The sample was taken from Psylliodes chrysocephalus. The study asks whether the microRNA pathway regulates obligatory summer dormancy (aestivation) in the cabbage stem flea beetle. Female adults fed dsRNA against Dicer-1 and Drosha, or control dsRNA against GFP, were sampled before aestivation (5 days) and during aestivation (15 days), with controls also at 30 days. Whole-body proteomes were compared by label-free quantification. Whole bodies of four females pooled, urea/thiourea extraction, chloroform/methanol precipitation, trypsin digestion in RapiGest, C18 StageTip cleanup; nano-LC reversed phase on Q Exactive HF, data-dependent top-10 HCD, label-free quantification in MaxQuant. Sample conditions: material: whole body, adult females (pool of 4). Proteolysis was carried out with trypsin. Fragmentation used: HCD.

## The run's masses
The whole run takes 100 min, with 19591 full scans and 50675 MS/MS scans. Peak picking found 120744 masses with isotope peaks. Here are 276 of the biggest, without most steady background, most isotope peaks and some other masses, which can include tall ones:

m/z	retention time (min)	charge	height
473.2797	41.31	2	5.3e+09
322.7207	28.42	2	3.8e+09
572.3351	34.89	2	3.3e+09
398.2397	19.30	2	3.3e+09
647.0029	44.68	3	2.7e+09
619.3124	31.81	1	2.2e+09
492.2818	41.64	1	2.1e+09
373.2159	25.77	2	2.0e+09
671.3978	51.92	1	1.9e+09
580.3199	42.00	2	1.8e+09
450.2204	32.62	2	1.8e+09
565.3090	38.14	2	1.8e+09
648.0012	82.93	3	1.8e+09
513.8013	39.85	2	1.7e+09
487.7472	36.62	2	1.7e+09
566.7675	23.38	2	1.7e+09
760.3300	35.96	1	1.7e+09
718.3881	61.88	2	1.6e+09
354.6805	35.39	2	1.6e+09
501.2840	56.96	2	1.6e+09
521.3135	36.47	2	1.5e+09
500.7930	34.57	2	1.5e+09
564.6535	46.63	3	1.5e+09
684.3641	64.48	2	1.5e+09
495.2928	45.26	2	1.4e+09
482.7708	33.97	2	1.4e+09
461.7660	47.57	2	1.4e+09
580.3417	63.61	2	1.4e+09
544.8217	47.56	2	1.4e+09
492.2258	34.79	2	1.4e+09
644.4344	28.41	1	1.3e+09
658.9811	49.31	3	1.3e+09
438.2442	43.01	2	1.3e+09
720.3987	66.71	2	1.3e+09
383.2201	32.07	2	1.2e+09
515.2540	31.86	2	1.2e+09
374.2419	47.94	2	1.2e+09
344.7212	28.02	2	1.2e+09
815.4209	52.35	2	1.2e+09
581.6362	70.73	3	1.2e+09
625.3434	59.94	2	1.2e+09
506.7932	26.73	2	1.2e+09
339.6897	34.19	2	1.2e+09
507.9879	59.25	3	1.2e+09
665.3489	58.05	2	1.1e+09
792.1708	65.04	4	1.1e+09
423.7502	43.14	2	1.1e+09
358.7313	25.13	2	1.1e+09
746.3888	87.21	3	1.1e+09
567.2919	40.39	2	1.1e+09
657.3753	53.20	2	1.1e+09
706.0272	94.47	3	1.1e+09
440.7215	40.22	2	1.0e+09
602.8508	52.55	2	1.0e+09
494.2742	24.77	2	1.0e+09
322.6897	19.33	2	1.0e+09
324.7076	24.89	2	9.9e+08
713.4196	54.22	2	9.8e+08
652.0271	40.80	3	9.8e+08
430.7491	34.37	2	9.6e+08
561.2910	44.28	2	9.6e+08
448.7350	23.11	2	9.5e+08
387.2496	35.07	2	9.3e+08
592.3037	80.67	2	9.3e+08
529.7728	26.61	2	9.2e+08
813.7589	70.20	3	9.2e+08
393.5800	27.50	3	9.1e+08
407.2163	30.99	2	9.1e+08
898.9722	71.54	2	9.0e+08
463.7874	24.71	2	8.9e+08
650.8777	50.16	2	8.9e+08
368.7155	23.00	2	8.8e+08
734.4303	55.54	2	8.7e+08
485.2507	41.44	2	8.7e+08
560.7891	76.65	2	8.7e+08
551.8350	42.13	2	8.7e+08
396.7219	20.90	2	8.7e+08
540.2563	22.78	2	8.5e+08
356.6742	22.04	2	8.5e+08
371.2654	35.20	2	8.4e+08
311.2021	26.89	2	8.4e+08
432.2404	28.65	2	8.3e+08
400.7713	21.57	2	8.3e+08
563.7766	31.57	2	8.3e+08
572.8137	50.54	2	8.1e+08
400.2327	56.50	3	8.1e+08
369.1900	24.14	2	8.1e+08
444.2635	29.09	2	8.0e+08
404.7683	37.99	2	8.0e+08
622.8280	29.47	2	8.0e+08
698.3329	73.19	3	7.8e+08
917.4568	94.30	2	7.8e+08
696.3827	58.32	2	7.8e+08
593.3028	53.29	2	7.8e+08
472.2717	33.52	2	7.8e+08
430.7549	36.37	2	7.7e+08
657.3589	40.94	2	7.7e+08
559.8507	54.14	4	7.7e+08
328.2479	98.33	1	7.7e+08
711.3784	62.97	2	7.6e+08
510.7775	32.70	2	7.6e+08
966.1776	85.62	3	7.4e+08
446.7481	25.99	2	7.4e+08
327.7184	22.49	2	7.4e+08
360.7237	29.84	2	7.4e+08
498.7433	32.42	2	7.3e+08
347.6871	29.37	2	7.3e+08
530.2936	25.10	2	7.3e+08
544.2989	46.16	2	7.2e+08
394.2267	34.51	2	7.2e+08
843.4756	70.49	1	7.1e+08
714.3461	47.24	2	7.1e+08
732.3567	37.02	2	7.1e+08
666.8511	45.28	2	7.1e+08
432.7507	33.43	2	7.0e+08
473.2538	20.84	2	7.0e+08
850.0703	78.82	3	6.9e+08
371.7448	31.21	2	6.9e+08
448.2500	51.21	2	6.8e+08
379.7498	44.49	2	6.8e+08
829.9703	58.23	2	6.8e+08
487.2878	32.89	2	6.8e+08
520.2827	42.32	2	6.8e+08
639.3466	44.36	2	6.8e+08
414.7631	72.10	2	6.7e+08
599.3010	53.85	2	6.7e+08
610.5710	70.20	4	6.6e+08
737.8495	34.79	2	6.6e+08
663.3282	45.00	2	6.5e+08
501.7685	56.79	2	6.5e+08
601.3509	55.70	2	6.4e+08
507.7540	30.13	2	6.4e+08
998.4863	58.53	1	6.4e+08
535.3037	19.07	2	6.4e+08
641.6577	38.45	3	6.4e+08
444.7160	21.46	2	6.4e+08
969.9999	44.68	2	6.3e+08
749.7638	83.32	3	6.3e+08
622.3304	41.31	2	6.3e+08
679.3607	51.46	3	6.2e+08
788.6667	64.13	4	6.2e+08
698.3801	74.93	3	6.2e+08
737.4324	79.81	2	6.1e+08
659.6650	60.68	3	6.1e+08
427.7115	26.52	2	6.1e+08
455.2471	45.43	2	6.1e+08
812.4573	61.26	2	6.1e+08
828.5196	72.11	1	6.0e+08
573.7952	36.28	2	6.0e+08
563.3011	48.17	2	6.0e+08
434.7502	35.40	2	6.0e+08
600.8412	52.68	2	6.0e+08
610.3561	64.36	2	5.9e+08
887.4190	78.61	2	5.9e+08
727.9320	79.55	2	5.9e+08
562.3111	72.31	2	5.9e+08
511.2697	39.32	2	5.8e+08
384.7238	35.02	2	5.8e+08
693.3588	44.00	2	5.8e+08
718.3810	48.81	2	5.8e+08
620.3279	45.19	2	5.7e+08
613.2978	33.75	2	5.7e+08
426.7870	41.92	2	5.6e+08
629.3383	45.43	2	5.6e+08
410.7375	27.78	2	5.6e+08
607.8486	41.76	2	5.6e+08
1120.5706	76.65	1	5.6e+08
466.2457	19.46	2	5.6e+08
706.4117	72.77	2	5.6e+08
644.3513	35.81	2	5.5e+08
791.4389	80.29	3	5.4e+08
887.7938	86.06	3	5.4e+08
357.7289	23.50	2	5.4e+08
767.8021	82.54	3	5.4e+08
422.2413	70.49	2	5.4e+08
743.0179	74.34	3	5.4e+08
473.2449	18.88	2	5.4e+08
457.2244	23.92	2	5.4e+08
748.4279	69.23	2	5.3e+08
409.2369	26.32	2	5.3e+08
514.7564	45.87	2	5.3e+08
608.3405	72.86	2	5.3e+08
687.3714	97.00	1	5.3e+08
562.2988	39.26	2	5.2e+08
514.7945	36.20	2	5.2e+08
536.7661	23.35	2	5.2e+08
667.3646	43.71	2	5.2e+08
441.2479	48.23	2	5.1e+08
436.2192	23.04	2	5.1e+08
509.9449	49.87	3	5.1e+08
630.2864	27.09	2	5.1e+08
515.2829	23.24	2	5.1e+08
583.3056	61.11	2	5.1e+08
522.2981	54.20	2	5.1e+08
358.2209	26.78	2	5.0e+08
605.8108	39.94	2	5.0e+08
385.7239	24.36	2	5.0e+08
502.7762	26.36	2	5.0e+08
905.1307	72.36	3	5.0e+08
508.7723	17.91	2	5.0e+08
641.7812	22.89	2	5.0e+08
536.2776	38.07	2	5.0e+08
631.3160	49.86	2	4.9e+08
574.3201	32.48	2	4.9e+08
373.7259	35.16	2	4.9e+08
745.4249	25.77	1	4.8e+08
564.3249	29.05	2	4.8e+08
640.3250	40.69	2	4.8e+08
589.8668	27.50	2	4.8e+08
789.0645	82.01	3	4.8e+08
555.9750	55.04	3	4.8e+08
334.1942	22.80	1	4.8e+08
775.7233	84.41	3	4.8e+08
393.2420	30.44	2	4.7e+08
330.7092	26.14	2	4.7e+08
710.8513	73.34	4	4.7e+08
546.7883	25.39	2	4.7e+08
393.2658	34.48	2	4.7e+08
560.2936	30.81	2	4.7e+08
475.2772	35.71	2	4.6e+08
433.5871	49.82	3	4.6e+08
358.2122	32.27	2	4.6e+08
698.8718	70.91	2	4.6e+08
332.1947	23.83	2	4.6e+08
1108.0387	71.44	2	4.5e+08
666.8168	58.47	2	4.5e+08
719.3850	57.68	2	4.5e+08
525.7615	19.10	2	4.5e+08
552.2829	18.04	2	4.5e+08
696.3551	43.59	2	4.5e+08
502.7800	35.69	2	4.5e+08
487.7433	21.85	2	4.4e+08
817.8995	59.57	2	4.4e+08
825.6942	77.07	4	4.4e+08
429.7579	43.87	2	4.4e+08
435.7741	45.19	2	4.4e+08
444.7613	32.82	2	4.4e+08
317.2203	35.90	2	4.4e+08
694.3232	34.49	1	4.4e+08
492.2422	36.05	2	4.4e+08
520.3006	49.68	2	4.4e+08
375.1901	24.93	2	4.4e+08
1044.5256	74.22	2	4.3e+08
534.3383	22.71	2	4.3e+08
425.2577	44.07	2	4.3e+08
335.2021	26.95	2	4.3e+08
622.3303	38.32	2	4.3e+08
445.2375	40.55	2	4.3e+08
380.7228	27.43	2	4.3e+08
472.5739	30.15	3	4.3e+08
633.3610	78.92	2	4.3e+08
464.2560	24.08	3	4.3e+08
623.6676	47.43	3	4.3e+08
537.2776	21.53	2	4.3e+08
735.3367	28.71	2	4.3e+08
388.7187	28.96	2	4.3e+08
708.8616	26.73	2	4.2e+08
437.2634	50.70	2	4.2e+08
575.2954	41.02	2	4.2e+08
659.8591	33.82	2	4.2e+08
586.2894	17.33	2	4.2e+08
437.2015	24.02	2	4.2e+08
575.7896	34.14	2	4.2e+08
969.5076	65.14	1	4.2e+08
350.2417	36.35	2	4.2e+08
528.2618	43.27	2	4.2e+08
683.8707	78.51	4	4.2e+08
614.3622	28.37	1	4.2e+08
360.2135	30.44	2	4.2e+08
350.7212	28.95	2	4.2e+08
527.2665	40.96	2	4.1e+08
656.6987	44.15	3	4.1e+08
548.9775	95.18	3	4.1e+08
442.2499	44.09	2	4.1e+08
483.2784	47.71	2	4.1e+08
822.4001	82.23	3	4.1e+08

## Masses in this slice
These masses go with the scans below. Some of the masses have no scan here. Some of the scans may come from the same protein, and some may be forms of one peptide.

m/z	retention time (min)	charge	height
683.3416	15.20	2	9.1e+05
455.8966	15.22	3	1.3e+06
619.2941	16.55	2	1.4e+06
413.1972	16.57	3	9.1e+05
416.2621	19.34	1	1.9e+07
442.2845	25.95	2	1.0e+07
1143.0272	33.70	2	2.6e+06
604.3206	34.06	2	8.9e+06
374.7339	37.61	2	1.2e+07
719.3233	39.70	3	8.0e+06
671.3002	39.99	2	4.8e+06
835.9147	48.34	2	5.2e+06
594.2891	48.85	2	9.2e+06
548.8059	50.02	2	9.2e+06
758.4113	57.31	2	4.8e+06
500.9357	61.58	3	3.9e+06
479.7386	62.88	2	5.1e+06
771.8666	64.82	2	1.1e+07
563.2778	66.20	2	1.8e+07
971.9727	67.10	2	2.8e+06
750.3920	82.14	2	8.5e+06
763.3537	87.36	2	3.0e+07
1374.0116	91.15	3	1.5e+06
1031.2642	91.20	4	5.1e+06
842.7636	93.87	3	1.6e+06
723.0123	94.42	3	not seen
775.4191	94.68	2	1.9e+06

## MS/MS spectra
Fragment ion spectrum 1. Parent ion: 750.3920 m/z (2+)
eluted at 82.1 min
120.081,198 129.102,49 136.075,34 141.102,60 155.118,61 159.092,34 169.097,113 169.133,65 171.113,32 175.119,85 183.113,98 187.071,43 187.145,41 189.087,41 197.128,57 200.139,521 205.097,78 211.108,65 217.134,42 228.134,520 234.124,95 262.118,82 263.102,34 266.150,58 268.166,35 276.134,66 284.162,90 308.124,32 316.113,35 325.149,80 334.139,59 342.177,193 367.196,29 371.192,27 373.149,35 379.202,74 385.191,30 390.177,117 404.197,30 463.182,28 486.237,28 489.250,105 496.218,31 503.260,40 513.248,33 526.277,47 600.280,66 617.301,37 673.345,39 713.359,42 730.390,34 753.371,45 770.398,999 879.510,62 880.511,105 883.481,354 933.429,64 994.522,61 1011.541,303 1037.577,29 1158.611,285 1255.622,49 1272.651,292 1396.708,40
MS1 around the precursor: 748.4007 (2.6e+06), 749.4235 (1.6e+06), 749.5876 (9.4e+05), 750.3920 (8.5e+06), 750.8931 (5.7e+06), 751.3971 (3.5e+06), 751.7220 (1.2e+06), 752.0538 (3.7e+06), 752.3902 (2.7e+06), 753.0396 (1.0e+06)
Peak annotations: 120.081: F immonium, 175.119: y1, 200.139: a2, 205.097: internal FG, 211.108: b2-NH3, 228.134: b2, 234.124: internal NF-CO, 262.118: internal NF, 276.134: internal FQ, 325.149: b3-NH3, 342.177: b3, 390.177: internal NFQ, 489.250: b4, 503.260: internal LNFQ, 526.277: y4, 600.280: b5-NH3, 617.301: b5, 673.345: y5, 713.359: b6-NH3, 730.390: b6, 753.371: y6-NH3, 770.398: y6, 883.481: y7, 994.522: y8-NH3, 1011.541: y8, 1158.611: y9, 1255.622: y10-NH3, 1272.651: y10
Suggested sequence: NLNFQLPFFGFR (0.99)
Protein: Protein mesh (PSYICH_LOCUS6866, A0A9P0CWR4)

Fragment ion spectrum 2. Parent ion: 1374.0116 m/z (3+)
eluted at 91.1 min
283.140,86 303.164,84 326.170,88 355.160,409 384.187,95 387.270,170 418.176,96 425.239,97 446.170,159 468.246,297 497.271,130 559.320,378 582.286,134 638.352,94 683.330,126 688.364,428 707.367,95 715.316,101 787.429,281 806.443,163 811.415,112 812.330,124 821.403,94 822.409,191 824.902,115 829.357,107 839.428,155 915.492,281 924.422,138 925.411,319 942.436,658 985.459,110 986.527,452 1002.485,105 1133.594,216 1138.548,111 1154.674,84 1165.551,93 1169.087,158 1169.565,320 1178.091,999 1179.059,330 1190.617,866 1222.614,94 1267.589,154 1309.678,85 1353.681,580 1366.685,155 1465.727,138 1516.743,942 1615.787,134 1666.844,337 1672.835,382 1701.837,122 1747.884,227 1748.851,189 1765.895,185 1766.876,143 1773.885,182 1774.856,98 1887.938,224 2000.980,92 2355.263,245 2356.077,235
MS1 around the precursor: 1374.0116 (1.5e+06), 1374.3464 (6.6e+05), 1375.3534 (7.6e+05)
Peak annotations: 326.170: internal PVE, 355.160: internal PQE, 384.187: internal PTAN, 387.270: y3, 418.176: a4, 425.239: internal PVEV, 446.170: b4, 468.246: internal PQEL, 497.271: internal PTANL, 559.320: y5, 582.286: internal PQELN, 638.352: internal PVEVVN, 688.364: y6, 715.316: b7, 787.429: y7, 812.330: b8-NH3, 829.357: b8, 915.492: y8, 924.422: b9-H2O, 925.411: b9-NH3, 942.436: b9, 986.527: y9, 1133.594: y10, 1138.548: b11, 1169.087: y21-H2O++, 1169.565: y21-NH3++, 1178.091: y21++, 1190.617: y11, 1267.589: b12, 1353.681: y12, 1366.685: b13, 1465.727: b14, 1516.743: y13, 1615.787: y14, 1672.835: y15, 1747.884: b17-H2O, 1748.851: b17-NH3, 1765.895: b17, 1773.885: y16, 1887.938: y17, 2000.980: y18
Suggested sequence: DLGC(cam)PTANLPVEVVNSVPQELNTGVYYGFAQVEGDIVR (0.99)
Protein: Riboflavin kinase (PSYICH_LOCUS2829, A0A9P0CFX1)

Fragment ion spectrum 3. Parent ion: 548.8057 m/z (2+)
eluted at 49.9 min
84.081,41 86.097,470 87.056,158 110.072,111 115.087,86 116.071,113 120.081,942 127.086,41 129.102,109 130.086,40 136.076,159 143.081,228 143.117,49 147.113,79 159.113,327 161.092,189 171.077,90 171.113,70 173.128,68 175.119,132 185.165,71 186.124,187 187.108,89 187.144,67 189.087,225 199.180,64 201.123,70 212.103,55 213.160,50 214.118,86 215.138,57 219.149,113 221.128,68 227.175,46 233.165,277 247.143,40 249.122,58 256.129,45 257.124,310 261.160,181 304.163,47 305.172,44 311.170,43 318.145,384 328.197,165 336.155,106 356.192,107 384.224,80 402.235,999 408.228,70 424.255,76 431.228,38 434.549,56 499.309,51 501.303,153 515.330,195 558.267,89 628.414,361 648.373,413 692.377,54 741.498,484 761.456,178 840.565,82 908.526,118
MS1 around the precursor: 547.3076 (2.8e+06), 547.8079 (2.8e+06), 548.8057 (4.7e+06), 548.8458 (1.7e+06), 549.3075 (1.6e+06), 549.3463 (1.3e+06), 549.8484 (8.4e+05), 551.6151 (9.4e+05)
Peak annotations: 84.081: K-NH3 immonium, 86.097: L/I immonium, 120.081: F immonium, 129.102: y1-H2O, 130.086: y1-NH3, 147.113: y1, 161.092: a2, 171.077: b2-H2O, 189.087: b2, 219.149: internal FV-CO, 221.128: internal TF-CO, 233.165: internal FL-CO, 247.143: internal FV, 249.122: internal TF, 256.129: internal PGT, 261.160: internal FL, 318.145: b3-H2O, 336.155: b3, 384.224: y4-H2O, 402.235: y4, 408.228: internal FLF, 431.228: b4-H2O, 501.303: y5, 648.373: y6, 761.456: y7, 908.526: y8
Suggested sequence: STFLFVPGTK (0.99)
Protein: Protein mesh (PSYICH_LOCUS6866, A0A9P0CWR4)
Probably co-isolated: AANVLLINIR (2+, m/z 548.85): 143.081: b2, 175.119: y1, 257.124: b3, 356.192: b4, 515.330: y4, 628.414: y5, 741.498: y6, 840.565: y7

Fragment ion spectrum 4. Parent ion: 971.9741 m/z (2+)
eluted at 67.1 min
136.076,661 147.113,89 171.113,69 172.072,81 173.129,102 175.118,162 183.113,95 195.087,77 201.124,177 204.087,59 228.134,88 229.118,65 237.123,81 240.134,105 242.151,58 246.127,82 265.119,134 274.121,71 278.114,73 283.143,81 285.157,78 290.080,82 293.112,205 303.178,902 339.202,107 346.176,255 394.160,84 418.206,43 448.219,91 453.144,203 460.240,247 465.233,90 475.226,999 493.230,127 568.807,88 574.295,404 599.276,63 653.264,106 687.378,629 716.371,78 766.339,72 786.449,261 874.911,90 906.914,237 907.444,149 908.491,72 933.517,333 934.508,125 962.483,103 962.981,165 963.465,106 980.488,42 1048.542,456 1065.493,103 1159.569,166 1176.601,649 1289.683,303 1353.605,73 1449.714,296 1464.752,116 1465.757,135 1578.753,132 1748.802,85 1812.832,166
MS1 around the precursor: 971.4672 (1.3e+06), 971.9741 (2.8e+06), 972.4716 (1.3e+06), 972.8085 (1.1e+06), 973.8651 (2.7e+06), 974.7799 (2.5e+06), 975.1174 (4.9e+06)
Peak annotations: 136.076: Y immonium, 173.129: a2, 175.118: y1, 183.113: b2-H2O, 201.124: b2, 237.123: internal TY-CO, 242.151: internal IQ, 246.127: internal C(cam)I-CO, 265.119: internal TY, 274.121: internal C(cam)I, 290.080: internal EC(cam), 293.112: internal YE, 303.178: y2, 346.176: b3-H2O, 394.160: internal TYE, 418.206: y3, 453.144: internal YEC(cam), 465.233: a4, 475.226: y4, 493.230: b4, 574.295: y5, 653.264: b5, 687.378: y6, 766.339: b6, 786.449: y7, 933.517: y8, 1048.542: y9, 1159.569: y10-NH3, 1176.601: y10, 1289.683: y11, 1449.714: y12, 1578.753: y13
Suggested sequence: VTYEC(cam)IQDFVLVGDQR with an M+1 precursor (0.99)
Protein: Protein mesh (PSYICH_LOCUS6866, A0A9P0CWR4)

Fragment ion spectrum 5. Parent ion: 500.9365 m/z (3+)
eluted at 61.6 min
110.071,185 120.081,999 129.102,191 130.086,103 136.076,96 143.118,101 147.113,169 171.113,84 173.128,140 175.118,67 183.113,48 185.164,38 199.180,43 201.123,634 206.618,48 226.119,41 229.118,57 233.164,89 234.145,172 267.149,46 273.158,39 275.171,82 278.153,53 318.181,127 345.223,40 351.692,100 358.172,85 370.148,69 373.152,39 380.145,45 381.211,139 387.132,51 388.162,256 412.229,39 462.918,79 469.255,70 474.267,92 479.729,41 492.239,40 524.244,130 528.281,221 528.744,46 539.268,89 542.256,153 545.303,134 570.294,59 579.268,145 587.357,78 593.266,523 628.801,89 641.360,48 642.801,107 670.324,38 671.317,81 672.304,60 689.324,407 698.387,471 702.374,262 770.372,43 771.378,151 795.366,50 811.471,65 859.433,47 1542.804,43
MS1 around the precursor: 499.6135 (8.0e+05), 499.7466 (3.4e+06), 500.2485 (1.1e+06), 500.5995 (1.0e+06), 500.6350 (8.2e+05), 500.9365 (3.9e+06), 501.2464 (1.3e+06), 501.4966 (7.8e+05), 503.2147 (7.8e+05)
Peak annotations: 120.081: F immonium, 129.102: y1-H2O, 130.086: y1-NH3, 143.118: internal IG-CO, 147.113: y1, 171.113: internal IG, 226.119: b2-NH3, 234.145: y2, 318.181: internal FIG, 358.172: b3, 381.211: y3, 524.244: b5-H2O, 528.281: y4, 542.256: b5, 641.360: y5, 671.317: b6-H2O, 672.304: b6-NH3, 689.324: b6, 698.387: y6, 811.471: y7, 859.433: b8
Suggested sequence: KNDPSFIGIFFSK with an M+1 precursor (0.99)
Protein: Protein mesh (PSYICH_LOCUS6866, A0A9P0CWR4)

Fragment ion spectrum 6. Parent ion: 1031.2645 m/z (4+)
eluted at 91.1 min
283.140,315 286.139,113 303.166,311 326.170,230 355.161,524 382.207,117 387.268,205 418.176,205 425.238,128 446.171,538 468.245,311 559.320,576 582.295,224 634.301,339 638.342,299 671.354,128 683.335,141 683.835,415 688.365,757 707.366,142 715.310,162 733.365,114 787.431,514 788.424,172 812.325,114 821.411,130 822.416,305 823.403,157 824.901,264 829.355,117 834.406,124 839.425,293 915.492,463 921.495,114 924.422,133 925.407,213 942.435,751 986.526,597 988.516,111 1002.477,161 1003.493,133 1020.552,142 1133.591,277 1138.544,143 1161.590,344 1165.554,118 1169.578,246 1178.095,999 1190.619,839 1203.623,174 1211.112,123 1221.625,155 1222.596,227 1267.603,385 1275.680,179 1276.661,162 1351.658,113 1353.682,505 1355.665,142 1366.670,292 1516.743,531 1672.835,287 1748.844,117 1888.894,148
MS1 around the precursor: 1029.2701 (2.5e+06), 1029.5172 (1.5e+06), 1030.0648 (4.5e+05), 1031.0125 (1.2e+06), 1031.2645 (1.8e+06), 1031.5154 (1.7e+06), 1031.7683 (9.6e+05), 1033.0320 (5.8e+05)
Peak annotations: 286.139: b3, 326.170: internal PVE, 355.161: internal PQE, 387.268: y3, 418.176: a4, 425.238: internal PVEV, 446.171: b4, 468.245: internal PQEL, 559.320: y5, 683.335: internal PQELNT, 688.365: y6, 715.310: b7, 787.431: y7, 812.325: b8-NH3, 829.355: b8, 915.492: y8, 924.422: b9-H2O, 925.407: b9-NH3, 942.435: b9, 986.526: y9, 1133.591: y10, 1169.578: y21-NH3++, 1178.095: y21++, 1190.619: y11, 1267.603: b12, 1353.682: y12, 1366.670: b13, 1516.743: y13, 1672.835: y15, 1748.844: b17-NH3
Suggested sequence: DLGC(cam)PTANLPVEVVNSVPQELNTGVYYGFAQVEGDIVR with an M+2 precursor (0.60); else DLGC(cam)PTANLPVEVVN(deam)SVPQELNTGVYYGFAQVEGDIVR with an M+1 precursor (0.35)
Deamidation and a 13C precursor both add about 1 Da.
Protein: Riboflavin kinase (PSYICH_LOCUS2829, A0A9P0CFX1)

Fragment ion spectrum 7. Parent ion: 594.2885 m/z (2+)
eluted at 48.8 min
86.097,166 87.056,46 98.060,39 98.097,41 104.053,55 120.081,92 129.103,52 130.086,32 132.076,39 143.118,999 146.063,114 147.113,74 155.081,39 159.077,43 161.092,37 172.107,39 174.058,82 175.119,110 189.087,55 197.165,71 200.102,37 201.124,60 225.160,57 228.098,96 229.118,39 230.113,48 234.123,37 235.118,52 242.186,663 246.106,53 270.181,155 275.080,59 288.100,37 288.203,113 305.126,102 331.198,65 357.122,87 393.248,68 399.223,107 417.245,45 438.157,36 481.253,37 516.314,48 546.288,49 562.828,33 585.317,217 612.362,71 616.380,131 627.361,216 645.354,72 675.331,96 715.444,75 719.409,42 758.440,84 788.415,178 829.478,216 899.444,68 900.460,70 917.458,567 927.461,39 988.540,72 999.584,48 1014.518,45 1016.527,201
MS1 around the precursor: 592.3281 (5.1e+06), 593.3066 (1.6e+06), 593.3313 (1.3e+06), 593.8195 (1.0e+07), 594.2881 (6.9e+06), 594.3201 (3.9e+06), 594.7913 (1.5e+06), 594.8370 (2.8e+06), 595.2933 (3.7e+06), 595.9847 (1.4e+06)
Peak annotations: 86.097: L/I immonium, 87.056: N immonium, 104.053: M immonium, 120.081: F immonium, 129.103: y1-H2O, 130.086: y1-NH3, 146.063: a1, 147.113: y1, 174.058: b1, 288.100: b2, 393.248: y3, 627.361: y5, 1014.518: y8
Suggested sequence: (ac)-MNC(cam)LPHFVK (0.99)
Protein: Riboflavin kinase (PSYICH_LOCUS2829, A0A9P0CFX1)
Probably co-isolated: STGIALEVEIR (2+, m/z 594.34): 175.119: y1, 189.087: b2, 246.106: b3, 288.203: y2, 417.245: y3, 516.314: y4, 645.354: y5, 758.440: y6, 829.478: y7, 900.460: b9, 999.584: y9

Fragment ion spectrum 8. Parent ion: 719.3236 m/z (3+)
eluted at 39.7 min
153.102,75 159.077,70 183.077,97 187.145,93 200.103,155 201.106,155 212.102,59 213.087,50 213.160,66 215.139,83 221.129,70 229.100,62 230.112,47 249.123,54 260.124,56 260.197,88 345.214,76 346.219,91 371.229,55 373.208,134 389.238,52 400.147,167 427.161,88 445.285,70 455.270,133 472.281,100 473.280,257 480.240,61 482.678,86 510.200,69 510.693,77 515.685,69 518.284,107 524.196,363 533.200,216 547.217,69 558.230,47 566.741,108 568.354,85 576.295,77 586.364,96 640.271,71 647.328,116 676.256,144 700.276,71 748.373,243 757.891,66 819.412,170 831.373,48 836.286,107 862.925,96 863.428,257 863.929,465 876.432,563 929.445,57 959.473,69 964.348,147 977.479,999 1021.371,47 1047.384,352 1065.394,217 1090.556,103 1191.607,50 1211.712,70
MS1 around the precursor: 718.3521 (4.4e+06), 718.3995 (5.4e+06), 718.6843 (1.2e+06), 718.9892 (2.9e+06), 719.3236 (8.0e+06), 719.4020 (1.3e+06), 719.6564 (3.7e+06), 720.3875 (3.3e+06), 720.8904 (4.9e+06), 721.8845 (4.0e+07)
Peak annotations: 159.077: internal TG, 187.145: internal TI-CO, 212.102: internal QT-H2O, 215.139: internal TI, 230.112: internal QT, 260.197: y2, 371.229: y3-H2O, 373.208: internal TITG, 389.238: y3, 400.147: b3, 480.240: y9-H2O++, 482.678: b7++, 518.284: y4, 524.196: b8-H2O++, 533.200: b8++, 547.217: b4, 640.271: b10++, 647.328: y5, 676.256: b5, 748.373: y6, 819.412: y7, 836.286: b6, 876.432: y8, 959.473: y9-H2O, 964.348: b7, 977.479: y9, 1047.384: b8-H2O, 1065.394: b8, 1090.556: y10, 1191.607: y11
Suggested sequence: MMHFEC(cam)QTITGATEEEIK with an M+1 precursor (0.99)
Protein: Uncharacterized protein (PSYICH_LOCUS7881, A0A9P0G9J8)

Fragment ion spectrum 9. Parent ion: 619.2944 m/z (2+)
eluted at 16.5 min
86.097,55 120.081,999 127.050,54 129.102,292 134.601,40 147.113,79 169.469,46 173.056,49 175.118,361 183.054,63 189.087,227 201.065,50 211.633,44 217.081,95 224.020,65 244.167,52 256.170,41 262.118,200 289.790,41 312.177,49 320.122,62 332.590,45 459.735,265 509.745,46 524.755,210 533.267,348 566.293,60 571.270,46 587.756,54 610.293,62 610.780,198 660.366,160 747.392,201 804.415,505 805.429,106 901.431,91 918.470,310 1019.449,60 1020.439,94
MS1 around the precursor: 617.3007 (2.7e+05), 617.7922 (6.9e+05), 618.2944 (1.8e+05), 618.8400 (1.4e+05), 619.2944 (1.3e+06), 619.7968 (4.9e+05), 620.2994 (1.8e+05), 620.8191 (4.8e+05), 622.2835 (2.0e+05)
Peak annotations: 86.097: L/I immonium, 120.081: F immonium, 173.056: b2, 175.118: y1, 262.118: internal FN, 320.122: b3, 459.735: y8++, 524.755: y9-NH3++, 533.267: y9++, 610.293: parent-H2O++, 610.780: parent-NH3++, 660.366: y5, 747.392: y6, 804.415: y7, 901.431: y8-NH3, 918.470: y8
Suggested sequence: GDFNGSDEIKR (0.99)
Protein: Uncharacterized protein (PSYICH_LOCUS7881, A0A9P0G9J8)

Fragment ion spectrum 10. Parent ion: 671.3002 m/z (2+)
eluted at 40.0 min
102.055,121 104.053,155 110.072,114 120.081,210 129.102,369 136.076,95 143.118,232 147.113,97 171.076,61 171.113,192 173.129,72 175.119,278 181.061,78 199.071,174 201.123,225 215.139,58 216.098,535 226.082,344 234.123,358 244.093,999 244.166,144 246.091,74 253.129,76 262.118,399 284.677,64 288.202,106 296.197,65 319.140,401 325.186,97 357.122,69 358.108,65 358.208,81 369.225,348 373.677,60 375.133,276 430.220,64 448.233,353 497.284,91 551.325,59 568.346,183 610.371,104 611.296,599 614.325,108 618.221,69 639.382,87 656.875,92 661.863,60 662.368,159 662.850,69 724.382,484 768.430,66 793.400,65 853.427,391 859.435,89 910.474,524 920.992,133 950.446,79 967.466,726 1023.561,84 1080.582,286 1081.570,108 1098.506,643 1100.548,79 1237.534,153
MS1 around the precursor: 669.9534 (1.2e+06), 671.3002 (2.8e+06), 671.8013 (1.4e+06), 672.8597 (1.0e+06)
Peak annotations: 102.055: E immonium, 104.053: M immonium, 136.076: Y immonium, 175.119: y1, 216.098: a2, 226.082: b2-H2O, 244.093: b2, 246.091: internal MN, 288.202: y2, 357.122: b3-H2O, 358.108: b3-NH3, 375.133: b3, 430.220: y3-H2O, 448.233: y3, 611.296: y4, 618.221: b5, 724.382: y5, 853.427: y6, 950.446: y7-NH3, 967.466: y7, 1098.506: y8
Suggested sequence: NEMNELYC(cam)LR (0.99)
Protein: LIM domain-containing protein (PSYICH_LOCUS14253, A0A9P0DCP8)

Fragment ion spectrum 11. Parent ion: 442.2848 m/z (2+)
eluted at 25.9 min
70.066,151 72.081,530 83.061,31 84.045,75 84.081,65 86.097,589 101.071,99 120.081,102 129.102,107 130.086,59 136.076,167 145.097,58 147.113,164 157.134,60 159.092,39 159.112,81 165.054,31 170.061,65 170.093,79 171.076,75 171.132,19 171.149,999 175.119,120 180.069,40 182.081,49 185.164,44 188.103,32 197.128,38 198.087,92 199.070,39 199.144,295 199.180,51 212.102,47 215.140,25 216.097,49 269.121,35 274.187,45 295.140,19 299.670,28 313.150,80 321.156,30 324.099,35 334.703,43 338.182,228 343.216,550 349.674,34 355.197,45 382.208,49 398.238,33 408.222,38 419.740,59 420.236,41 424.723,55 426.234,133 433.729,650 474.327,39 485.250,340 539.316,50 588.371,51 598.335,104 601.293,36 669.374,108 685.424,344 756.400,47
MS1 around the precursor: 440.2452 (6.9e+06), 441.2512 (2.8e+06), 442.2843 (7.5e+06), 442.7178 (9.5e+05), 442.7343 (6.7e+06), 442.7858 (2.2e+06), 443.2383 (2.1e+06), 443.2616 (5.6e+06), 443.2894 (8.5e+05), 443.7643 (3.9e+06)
Peak annotations: 70.066: P immonium, 72.081: V immonium, 84.081: K-NH3 immonium, 86.097: L/I immonium, 129.102: y1-H2O, 130.086: y1-NH3, 147.113: y1, 171.149: a2, 188.103: internal NT-CO, 197.128: internal VP, 198.087: internal NT-H2O, 199.144: b2, 212.102: internal PN, 215.140: internal TL, 216.097: internal NT, 295.140: internal PNT-H2O, 313.150: internal PNT, 334.703: y6-NH3++, 343.216: y6++, 426.234: internal PNTL, 474.327: y4, 539.316: internal PNTLI, 588.371: y5, 685.424: y6
Suggested sequence: VVPNTLIK (0.95)
Protein: Luciferin 4-monooxygenase (PSYICH_LOCUS9626, A0A9P0GF39)

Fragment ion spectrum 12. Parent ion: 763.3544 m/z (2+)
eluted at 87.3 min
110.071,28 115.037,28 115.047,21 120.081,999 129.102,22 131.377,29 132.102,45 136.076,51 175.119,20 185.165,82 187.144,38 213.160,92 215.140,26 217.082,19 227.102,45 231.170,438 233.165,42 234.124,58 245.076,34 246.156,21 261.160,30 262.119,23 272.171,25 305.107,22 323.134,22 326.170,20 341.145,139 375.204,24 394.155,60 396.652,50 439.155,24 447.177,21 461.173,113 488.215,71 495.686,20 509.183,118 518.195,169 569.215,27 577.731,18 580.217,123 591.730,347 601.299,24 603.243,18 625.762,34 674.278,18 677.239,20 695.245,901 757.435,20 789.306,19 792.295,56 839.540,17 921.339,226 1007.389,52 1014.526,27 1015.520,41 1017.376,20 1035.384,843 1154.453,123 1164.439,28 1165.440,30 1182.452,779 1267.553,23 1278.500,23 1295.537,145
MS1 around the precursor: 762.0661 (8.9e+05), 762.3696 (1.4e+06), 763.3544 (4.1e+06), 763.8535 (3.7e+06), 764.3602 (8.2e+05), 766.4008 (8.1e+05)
Peak annotations: 110.071: H immonium, 120.081: F immonium, 132.102: y1, 213.160: y2-H2O, 227.102: internal PE, 231.170: y2, 233.165: internal FI-CO, 234.124: internal NF-CO, 261.160: internal FI, 262.119: internal NF, 323.134: internal PEN-H2O, 341.145: internal PEN, 375.204: internal NFI, 394.155: b3, 396.652: b7++, 439.155: internal HDAD, 461.173: b8++, 488.215: internal PENF, 509.183: b4, 518.195: b9++, 580.217: b5, 591.730: b10++, 601.299: internal PENFI, 677.239: b6-H2O, 695.245: b6, 792.295: b7, 921.339: b8, 1007.389: a9, 1017.376: b9-H2O, 1035.384: b9, 1154.453: a10, 1164.439: b10-H2O, 1165.440: b10-H2O 13C, 1182.452: b10, 1278.500: b11-NH3, 1295.537: b11
Suggested sequence: C(pyrocam)IHDADPENFIVL (0.70)
Protein: Uncharacterized protein (PSYICH_LOCUS7881, A0A9P0G9J8), if the peptide is right

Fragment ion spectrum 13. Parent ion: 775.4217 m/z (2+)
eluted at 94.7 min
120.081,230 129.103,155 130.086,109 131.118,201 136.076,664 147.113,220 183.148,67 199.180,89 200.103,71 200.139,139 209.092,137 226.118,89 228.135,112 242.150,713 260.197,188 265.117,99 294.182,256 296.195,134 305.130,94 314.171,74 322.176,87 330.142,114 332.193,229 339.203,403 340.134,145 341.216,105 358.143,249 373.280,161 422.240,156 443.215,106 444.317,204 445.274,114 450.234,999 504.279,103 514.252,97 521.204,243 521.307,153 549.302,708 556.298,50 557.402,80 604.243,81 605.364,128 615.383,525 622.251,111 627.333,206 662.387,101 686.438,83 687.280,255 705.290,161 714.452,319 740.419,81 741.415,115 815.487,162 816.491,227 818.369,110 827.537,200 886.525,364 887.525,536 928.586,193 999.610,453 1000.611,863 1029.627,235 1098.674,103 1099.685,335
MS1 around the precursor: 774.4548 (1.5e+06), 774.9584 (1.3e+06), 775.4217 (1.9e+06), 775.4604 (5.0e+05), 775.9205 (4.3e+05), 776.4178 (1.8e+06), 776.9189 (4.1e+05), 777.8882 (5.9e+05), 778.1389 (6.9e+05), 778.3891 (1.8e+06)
Peak annotations: 129.103: y1-H2O, 130.086: y1-NH3, 136.076: Y immonium, 147.113: y1, 200.139: y2-H2O, 330.142: a3, 332.193: y3, 340.134: b3-H2O, 341.216: internal LLN, 358.143: b3, 445.274: y4, 521.204: b4, 604.243: b5-H2O, 615.383: y6, 622.251: b5, 705.290: b6-H2O, 714.452: y7, 818.369: b7-H2O, 827.537: y8, 928.586: y9, 1029.627: y10
Suggested sequence: C(pyrocam)TIYTTLVGLLNAK (0.70)
Protein: Nuclear cap-binding protein subunit 1 (PSYICH_LOCUS1717, A0A9P0G335), if the peptide is right

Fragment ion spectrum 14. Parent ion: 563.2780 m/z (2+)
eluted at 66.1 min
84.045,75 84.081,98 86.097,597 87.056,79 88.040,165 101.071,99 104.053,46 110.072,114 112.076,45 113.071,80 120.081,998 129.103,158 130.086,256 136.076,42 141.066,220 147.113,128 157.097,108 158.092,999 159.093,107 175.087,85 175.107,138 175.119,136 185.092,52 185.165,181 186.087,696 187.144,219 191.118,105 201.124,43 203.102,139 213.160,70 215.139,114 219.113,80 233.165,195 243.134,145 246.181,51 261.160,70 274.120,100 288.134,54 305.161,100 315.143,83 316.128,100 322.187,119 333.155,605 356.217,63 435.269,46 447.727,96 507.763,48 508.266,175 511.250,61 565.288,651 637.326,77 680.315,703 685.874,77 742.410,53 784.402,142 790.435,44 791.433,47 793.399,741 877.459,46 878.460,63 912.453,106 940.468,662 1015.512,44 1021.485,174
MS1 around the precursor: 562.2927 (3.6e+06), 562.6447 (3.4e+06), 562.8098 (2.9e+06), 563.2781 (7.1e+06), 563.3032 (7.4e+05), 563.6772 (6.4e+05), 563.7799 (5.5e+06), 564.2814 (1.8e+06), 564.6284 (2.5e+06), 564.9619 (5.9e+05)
Peak annotations: 86.097: L/I immonium, 87.056: a1, 88.040: D immonium, 120.081: F immonium, 158.092: a2, 159.093: W immonium, 175.119: y1, 186.087: b2, 191.118: internal AF-CO, 219.113: internal AF, 233.165: internal FL-CO, 261.160: internal FL, 305.161: a3, 315.143: b3-H2O, 316.128: b3-NH3, 322.187: y2, 333.155: b3, 508.266: y3, 565.288: y4, 680.315: y5, 793.399: y6, 940.468: y7
Suggested sequence: NAFLDGWFR (0.99)
Protein: Luciferin 4-monooxygenase (PSYICH_LOCUS9626, A0A9P0GF39)
Probably co-isolated: VLQFSDLFR (2+, m/z 562.81): 213.160: b2, 435.269: y3, 637.326: y5, 784.402: y6, 912.453: y7

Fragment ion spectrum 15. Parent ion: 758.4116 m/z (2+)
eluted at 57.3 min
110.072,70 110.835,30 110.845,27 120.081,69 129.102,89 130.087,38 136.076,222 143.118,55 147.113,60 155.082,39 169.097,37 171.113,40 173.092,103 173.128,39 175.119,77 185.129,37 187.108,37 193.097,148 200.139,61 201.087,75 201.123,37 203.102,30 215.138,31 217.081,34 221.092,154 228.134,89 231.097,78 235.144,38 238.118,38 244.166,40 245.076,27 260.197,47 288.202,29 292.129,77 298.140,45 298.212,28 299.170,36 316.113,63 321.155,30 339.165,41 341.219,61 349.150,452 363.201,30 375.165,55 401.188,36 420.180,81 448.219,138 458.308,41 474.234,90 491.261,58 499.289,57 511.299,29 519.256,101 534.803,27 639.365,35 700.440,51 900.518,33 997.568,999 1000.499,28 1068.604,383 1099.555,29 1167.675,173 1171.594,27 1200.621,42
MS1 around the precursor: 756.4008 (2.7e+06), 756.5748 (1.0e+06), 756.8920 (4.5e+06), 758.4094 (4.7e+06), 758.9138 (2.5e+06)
Peak annotations: 136.076: Y immonium, 143.118: internal VA-CO, 169.097: internal AP, 171.113: internal VA, 173.092: internal AE-CO, 175.119: y1, 193.097: a2, 200.139: internal QV-CO, 201.087: internal AE, 221.092: b2, 228.134: internal QV, 288.202: y2, 292.129: internal YQ, 298.140: internal PAE, 299.170: internal QVA, 321.155: a3, 349.150: b3, 448.219: b4, 458.308: y4, 491.261: a5, 499.289: y9++, 519.256: b5, 534.803: y10++, 639.365: y12-H2O++, 700.440: y6, 900.518: y8, 997.568: y9, 1068.604: y10, 1167.675: y11
Suggested sequence: GYQVAPAELEAVIR (0.99)
Protein: Luciferin 4-monooxygenase (PSYICH_LOCUS9626, A0A9P0GF39)

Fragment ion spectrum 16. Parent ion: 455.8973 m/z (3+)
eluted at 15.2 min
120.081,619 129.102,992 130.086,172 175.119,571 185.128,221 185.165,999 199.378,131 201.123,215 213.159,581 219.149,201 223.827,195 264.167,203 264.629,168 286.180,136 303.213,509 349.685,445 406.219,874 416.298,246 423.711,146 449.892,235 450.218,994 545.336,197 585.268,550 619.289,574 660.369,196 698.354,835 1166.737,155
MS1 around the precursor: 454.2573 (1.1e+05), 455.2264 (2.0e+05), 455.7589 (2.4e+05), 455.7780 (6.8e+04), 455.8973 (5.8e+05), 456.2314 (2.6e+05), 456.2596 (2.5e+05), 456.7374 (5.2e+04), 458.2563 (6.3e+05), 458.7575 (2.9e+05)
Peak annotations: 120.081: F immonium, 175.119: y1, 264.167: y4-H2O++, 303.213: y2, 416.298: y3, 449.892: parent-H2O+++, 450.218: parent-NH3+++, 545.336: y4, 619.289: b6, 660.369: y5
Suggested sequence: KGDFNGSDEIKR (0.99)
Protein: Uncharacterized protein (PSYICH_LOCUS7881, A0A9P0G9J8)

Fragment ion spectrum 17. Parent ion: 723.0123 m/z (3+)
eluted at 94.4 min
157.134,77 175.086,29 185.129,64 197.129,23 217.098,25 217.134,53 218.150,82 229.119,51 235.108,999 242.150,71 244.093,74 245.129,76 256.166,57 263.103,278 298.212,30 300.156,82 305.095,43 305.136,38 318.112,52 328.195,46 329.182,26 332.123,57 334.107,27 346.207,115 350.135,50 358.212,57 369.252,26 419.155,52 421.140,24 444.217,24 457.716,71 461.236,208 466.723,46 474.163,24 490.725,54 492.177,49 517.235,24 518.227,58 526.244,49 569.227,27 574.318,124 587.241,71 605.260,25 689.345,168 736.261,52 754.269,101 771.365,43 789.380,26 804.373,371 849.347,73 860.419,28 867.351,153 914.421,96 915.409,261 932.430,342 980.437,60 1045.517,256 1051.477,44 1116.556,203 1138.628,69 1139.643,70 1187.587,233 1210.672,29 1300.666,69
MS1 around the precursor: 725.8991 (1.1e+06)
Peak annotations: 157.134: internal AL-CO, 185.129: internal AL, 218.150: y2, 229.119: internal DI, 235.108: a2, 242.150: internal IQ, 244.093: internal QD, 256.166: internal IAA, 263.103: b2, 298.212: internal ALI, 300.156: internal DAL, 318.112: internal MDA, 328.195: y3-H2O, 329.182: y3-NH3, 332.123: b3-H2O, 334.107: internal SMD, 346.207: y3, 350.135: b3, 369.252: internal ALIA, 419.155: b4-H2O, 421.140: internal SSMD, 457.716: y8-H2O++, 461.236: y4, 466.723: y8++, 574.318: y5, 689.345: y6, 736.261: b7-H2O, 754.269: b7, 804.373: y7, 849.347: b8-H2O, 867.351: b8, 914.421: y8-H2O, 915.409: y8-NH3, 932.430: y8, 980.437: b9, 1045.517: y9, 1051.477: b10, 1116.556: y10, 1187.587: y11, 1300.666: y12
Suggested sequence: DFSSMDALIAAIQDDIDQAK (0.99)
Protein: Riboflavin kinase (PSYICH_LOCUS2829, A0A9P0CFX1)

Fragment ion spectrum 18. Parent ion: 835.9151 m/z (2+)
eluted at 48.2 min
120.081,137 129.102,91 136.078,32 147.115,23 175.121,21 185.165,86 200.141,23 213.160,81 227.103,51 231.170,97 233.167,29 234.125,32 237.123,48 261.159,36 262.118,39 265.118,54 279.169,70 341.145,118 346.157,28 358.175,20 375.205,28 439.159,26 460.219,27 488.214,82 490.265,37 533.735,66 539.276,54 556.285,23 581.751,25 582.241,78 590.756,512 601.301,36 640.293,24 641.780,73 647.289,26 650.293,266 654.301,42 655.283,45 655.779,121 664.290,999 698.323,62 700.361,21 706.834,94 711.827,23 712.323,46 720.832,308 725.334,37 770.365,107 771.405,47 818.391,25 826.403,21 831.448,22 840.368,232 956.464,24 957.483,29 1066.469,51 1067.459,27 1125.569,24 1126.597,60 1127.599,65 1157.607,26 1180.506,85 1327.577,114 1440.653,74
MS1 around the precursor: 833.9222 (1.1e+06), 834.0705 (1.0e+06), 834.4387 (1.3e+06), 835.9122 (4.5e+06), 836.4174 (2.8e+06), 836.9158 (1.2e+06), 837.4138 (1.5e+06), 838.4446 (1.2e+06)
Peak annotations: 120.081: F immonium, 213.160: y2-H2O, 227.103: internal PE, 231.170: y2, 233.167: internal FI-CO, 234.125: internal NF-CO, 261.159: internal FI, 262.118: internal NF, 341.145: internal PEN, 375.205: internal NFI, 439.159: internal HDAD, 488.214: internal PENF, 533.735: b9++, 539.276: b4, 581.751: b10-H2O++, 582.241: b10-NH3++, 590.756: b10++, 601.301: internal PENFI, 654.301: b5, 655.283: b11-H2O++, 655.779: b11-NH3++, 664.290: b11++, 700.361: internal PENFIV, 711.827: b12-H2O++, 712.323: b12-NH3++, 720.832: b12++, 725.334: b6, 770.365: b13++, 840.368: b7, 1066.469: b9, 1180.506: b10, 1327.577: b11, 1440.653: b12
Suggested sequence: KC(cam)IHDADPENFIVL (0.99)
Protein: Uncharacterized protein (PSYICH_LOCUS7881, A0A9P0G9J8)

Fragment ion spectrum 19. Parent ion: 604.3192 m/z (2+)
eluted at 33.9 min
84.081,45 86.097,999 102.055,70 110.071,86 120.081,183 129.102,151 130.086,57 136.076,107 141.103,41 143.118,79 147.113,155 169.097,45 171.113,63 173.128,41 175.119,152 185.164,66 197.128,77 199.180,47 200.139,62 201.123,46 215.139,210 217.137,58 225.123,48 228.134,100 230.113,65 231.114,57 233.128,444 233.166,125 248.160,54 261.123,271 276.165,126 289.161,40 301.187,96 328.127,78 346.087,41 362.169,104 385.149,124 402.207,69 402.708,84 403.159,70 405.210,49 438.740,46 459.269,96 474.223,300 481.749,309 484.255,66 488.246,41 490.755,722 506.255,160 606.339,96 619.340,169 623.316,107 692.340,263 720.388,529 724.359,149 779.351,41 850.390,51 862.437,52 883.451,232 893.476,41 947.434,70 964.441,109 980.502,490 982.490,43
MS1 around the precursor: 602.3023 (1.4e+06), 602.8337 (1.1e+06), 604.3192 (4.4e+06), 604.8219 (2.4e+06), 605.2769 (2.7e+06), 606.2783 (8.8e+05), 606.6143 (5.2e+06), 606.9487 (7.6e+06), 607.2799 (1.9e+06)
Peak annotations: 86.097: L/I immonium, 102.055: E immonium, 136.076: Y immonium, 143.118: internal GI-CO, 171.113: internal GI, 175.119: y1, 197.128: internal TI-H2O, 200.139: a3, 215.139: internal TI, 228.134: b3, 233.128: internal PY-CO, 261.123: internal PY, 276.165: y2, 362.169: internal PYT, 405.210: y3, 481.749: y8-H2O++, 488.246: b5, 490.755: y8++, 506.255: y4, 619.340: y5, 720.388: y6, 883.451: y7, 980.502: y8
Suggested sequence: GGIPYTITETR (0.99)
Protein: Protein mesh (PSYICH_LOCUS6866, A0A9P0CWR4)

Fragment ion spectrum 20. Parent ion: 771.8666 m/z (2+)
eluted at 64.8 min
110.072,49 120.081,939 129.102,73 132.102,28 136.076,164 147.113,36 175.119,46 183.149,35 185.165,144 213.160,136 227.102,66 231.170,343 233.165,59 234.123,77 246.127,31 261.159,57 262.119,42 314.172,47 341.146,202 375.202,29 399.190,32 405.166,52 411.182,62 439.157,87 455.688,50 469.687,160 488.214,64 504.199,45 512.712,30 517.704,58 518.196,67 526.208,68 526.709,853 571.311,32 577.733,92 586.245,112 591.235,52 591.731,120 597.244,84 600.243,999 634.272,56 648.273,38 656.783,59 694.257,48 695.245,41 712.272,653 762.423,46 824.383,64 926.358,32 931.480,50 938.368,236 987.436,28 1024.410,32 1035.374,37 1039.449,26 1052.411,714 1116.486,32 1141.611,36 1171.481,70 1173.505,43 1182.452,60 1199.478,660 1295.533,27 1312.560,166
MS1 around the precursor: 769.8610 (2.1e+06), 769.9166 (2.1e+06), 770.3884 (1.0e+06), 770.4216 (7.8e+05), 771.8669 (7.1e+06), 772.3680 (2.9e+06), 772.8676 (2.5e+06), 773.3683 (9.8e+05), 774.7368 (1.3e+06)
Against scan 18, this peptide measures about 128.10 Da lighter. Shared peaks include that scan's y2. Moved by the same mass: scan 18's b4 to 411.182 (b3 here), b5 to 526.208 (b4 here), b6 to 597.244 (b5 here), b7 to 712.272 (b6 here), b9 to 938.368 (b8 here).
Peak annotations: 110.072: H immonium, 120.081: F immonium, 132.102: y1, 213.160: y2-H2O, 227.102: internal PE, 231.170: y2, 233.165: internal FI-CO, 234.123: internal NF-CO, 246.127: a2, 261.159: internal FI, 262.119: internal NF, 341.146: internal PEN, 375.202: internal NFI, 405.166: b7++, 411.182: b3, 439.157: internal HDAD, 469.687: b8++, 488.214: internal PENF, 517.704: b9-H2O++, 518.196: b9-NH3++, 526.208: b4, 526.709: b9++, 591.235: b10-H2O++, 591.731: b10-NH3++, 597.244: b5, 600.243: b10++, 648.273: b11-NH3++, 656.783: b11++, 694.257: b6-H2O, 712.272: b6, 938.368: b8, 1024.410: a9, 1035.374: b9-NH3, 1052.411: b9, 1171.481: a10, 1182.452: b10-NH3, 1199.478: b10, 1295.533: b11-NH3, 1312.560: b11
Suggested sequence: C(cam)IHDADPENFIVL (0.99)
Protein: Uncharacterized protein (PSYICH_LOCUS7881, A0A9P0G9J8)

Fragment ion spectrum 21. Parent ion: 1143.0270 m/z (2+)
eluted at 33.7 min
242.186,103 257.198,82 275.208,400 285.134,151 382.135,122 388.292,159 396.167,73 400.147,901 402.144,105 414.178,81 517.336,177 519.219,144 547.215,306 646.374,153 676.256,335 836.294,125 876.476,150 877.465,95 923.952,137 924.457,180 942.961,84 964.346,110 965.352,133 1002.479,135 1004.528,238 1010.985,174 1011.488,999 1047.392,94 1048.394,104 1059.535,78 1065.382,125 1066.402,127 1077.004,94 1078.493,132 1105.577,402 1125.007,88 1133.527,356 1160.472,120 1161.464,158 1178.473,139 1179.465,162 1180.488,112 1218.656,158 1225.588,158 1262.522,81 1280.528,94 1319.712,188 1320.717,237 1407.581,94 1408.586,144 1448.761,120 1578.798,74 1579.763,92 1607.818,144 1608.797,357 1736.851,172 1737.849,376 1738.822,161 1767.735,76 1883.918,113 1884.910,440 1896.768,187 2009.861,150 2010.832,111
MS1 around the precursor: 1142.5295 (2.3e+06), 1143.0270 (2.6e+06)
Peak annotations: 242.186: internal IK, 257.198: y2-H2O, 275.208: y2, 285.134: internal HF, 382.135: b3-H2O, 388.292: y3, 396.167: internal HFE-H2O, 400.147: b3, 414.178: internal HFE, 517.336: y4, 519.219: a4, 547.215: b4, 646.374: y5, 676.256: b5, 836.294: b6, 876.476: y7, 964.346: b7, 965.352: b7 13C, 1002.479: y17-NH3++, 1004.528: y9, 1010.985: y17++, 1011.488: y17++ 13C, 1047.392: b8-H2O, 1048.394: b8-H2O 13C, 1065.382: b8, 1105.577: y10, 1133.527: parent-NH3++, 1160.472: b9-H2O, 1161.464: b9-NH3, 1178.473: b9, 1218.656: y11, 1262.522: b10-NH3, 1319.712: y12, 1320.717: y12 13C, 1407.581: b12, 1408.586: b12 13C, 1607.818: y14, 1736.851: y15, 1737.849: y15 13C, 1883.918: y16, 1884.910: y16 13C
Suggested sequence: MMHFEC(cam)QTITGATEEEIKK with an M+2 precursor (0.99)
Protein: Uncharacterized protein (PSYICH_LOCUS7881, A0A9P0G9J8)

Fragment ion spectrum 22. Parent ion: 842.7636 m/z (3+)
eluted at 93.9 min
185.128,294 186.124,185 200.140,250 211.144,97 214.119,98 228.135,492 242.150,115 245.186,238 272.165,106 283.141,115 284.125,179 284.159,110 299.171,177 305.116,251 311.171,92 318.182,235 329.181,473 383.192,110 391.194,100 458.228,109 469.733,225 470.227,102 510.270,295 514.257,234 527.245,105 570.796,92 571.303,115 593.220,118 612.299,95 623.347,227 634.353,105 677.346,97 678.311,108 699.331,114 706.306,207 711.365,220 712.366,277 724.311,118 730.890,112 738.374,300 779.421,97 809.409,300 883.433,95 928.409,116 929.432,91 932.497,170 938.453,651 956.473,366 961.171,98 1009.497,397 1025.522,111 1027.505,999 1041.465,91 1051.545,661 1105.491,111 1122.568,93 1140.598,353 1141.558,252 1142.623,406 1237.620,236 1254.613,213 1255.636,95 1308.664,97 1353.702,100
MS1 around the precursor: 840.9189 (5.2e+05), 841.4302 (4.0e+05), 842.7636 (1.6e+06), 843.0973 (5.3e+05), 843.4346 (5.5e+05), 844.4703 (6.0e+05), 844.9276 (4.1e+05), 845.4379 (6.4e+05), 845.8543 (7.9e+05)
Peak annotations: 242.150: internal GLA, 329.181: internal GLAS, 458.228: b5-H2O, 469.733: y8++, 510.270: y4, 623.347: y5, 730.890: y14-H2O++, 738.374: y6, 809.409: y7, 938.453: y8, 1051.545: y9, 1105.491: b11, 1237.620: y11, 1308.664: y12
Suggested sequence: STSSLESNLEGLASVLEADLSTFR (0.90)
Protein: Nuclear cap-binding protein subunit 1 (PSYICH_LOCUS1717, A0A9P0G335)

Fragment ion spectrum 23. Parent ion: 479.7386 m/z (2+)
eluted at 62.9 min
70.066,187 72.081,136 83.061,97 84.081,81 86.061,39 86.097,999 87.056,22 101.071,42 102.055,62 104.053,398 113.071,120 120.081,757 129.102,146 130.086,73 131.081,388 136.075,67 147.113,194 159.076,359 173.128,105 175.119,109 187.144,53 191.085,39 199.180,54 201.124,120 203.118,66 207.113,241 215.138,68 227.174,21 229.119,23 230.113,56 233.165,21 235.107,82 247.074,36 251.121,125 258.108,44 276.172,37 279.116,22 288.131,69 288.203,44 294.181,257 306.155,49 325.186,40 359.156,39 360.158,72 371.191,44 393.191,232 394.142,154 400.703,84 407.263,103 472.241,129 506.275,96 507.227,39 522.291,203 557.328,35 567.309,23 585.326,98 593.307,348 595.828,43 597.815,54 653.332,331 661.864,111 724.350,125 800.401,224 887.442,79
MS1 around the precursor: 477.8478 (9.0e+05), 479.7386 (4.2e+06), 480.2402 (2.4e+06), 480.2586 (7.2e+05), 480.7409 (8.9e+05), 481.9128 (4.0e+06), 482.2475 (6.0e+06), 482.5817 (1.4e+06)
Peak annotations: 84.081: K-NH3 immonium, 86.097: L/I immonium, 104.053: M immonium, 120.081: F immonium, 129.102: y1-H2O, 130.086: y1-NH3, 131.081: a2, 147.113: y1, 159.076: b2, 201.124: internal DI-CO, 207.113: internal SF-CO, 229.119: internal DI, 235.107: internal SF, 247.074: internal MD, 251.121: internal FM-CO, 276.172: y2-H2O, 279.116: internal FM, 288.131: b3-H2O, 294.181: y2, 360.158: internal MDI, 394.142: internal FMD, 400.703: y6++, 407.263: y3, 507.227: internal FMDI, 522.291: y4, 653.332: y5, 800.401: y6
Suggested sequence: ASFMDIFK (0.99)
Protein: Major facilitator superfamily (MFS) profile domain-containing protein (PSYICH_LOCUS12549, A0A9P0GKI7)

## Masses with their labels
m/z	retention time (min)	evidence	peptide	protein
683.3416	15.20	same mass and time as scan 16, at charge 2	KGDFNGSDEIKR	Uncharacterized protein (A0A9P0G9J8)
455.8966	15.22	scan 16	KGDFNGSDEIKR	Uncharacterized protein (A0A9P0G9J8)
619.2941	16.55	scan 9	GDFNGSDEIKR	Uncharacterized protein (A0A9P0G9J8)
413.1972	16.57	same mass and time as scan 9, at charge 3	GDFNGSDEIKR	Uncharacterized protein (A0A9P0G9J8)
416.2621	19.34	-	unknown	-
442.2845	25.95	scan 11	VVPNTLIK	Luciferin 4-monooxygenase (A0A9P0GF39)
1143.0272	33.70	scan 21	MMHFEC(cam)QTITGATEEEIKK with an M+2 precursor	Uncharacterized protein (A0A9P0G9J8)
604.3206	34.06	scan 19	GGIPYTITETR	Protein mesh (A0A9P0CWR4)
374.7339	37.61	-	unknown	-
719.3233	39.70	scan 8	MMHFEC(cam)QTITGATEEEIK with an M+1 precursor	Uncharacterized protein (A0A9P0G9J8)
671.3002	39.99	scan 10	NEMNELYC(cam)LR	LIM domain-containing protein (A0A9P0DCP8)
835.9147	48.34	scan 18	KC(cam)IHDADPENFIVL	Uncharacterized protein (A0A9P0G9J8)
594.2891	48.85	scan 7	(ac)-MNC(cam)LPHFVK	Riboflavin kinase (A0A9P0CFX1)
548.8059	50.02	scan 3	STFLFVPGTK	Protein mesh (A0A9P0CWR4)
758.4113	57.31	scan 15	GYQVAPAELEAVIR	Luciferin 4-monooxygenase (A0A9P0GF39)
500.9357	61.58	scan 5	KNDPSFIGIFFSK with an M+1 precursor	Protein mesh (A0A9P0CWR4)
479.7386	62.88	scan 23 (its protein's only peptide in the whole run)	ASFMDIFK	Major facilitator superfamily (MFS) profile domain-containing protein (A0A9P0GKI7) (rests on one peptide)
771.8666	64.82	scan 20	C(cam)IHDADPENFIVL	Uncharacterized protein (A0A9P0G9J8)
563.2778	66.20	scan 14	NAFLDGWFR	Luciferin 4-monooxygenase (A0A9P0GF39)
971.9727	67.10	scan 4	VTYEC(cam)IQDFVLVGDQR with an M+1 precursor	Protein mesh (A0A9P0CWR4)
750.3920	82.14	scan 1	NLNFQLPFFGFR	Protein mesh (A0A9P0CWR4)
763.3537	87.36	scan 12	C(pyrocam)IHDADPENFIVL (uncertain)	Uncharacterized protein (A0A9P0G9J8), if the peptide is right
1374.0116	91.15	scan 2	DLGC(cam)PTANLPVEVVNSVPQELNTGVYYGFAQVEGDIVR	Riboflavin kinase (A0A9P0CFX1)
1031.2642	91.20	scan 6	DLGC(cam)PTANLPVEVVNSVPQELNTGVYYGFAQVEGDIVR with an M+2 precursor (uncertain)	Riboflavin kinase (A0A9P0CFX1)
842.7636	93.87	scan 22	STSSLESNLEGLASVLEADLSTFR	Nuclear cap-binding protein subunit 1 (A0A9P0G335)
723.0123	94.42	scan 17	DFSSMDALIAAIQDDIDQAK	Riboflavin kinase (A0A9P0CFX1)
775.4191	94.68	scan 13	C(pyrocam)TIYTTLVGLLNAK (uncertain)	Nuclear cap-binding protein subunit 1 (A0A9P0G335), if the peptide is right

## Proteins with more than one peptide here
- Scans 1, 3, 4, 5 and 19: 5 peptides of Protein mesh (PSYICH_LOCUS6866, A0A9P0CWR4). These scans cover residues 14-24, 63-74, 109-121 and 1013-1038 of its 1251 residues.
- Scans 2, 6, 7 and 17: 3 peptides of Riboflavin kinase (PSYICH_LOCUS2829, A0A9P0CFX1). These scans cover residues 2-10, 23-60 and 109-128 of its 147 residues.
- Scans 8, 9, 16, 18, 20 and 21: 6 peptides of Uncharacterized protein (PSYICH_LOCUS7881, A0A9P0G9J8). These scans cover residues 33-51, 54-65 and 128-141 of its 141 residues. Scan 12 may belong here too.
- Scans 11, 14 and 15: 3 peptides of Luciferin 4-monooxygenase (PSYICH_LOCUS9626, A0A9P0GF39). These scans cover residues 402-409, 449-457 and 484-497 of its 582 residues.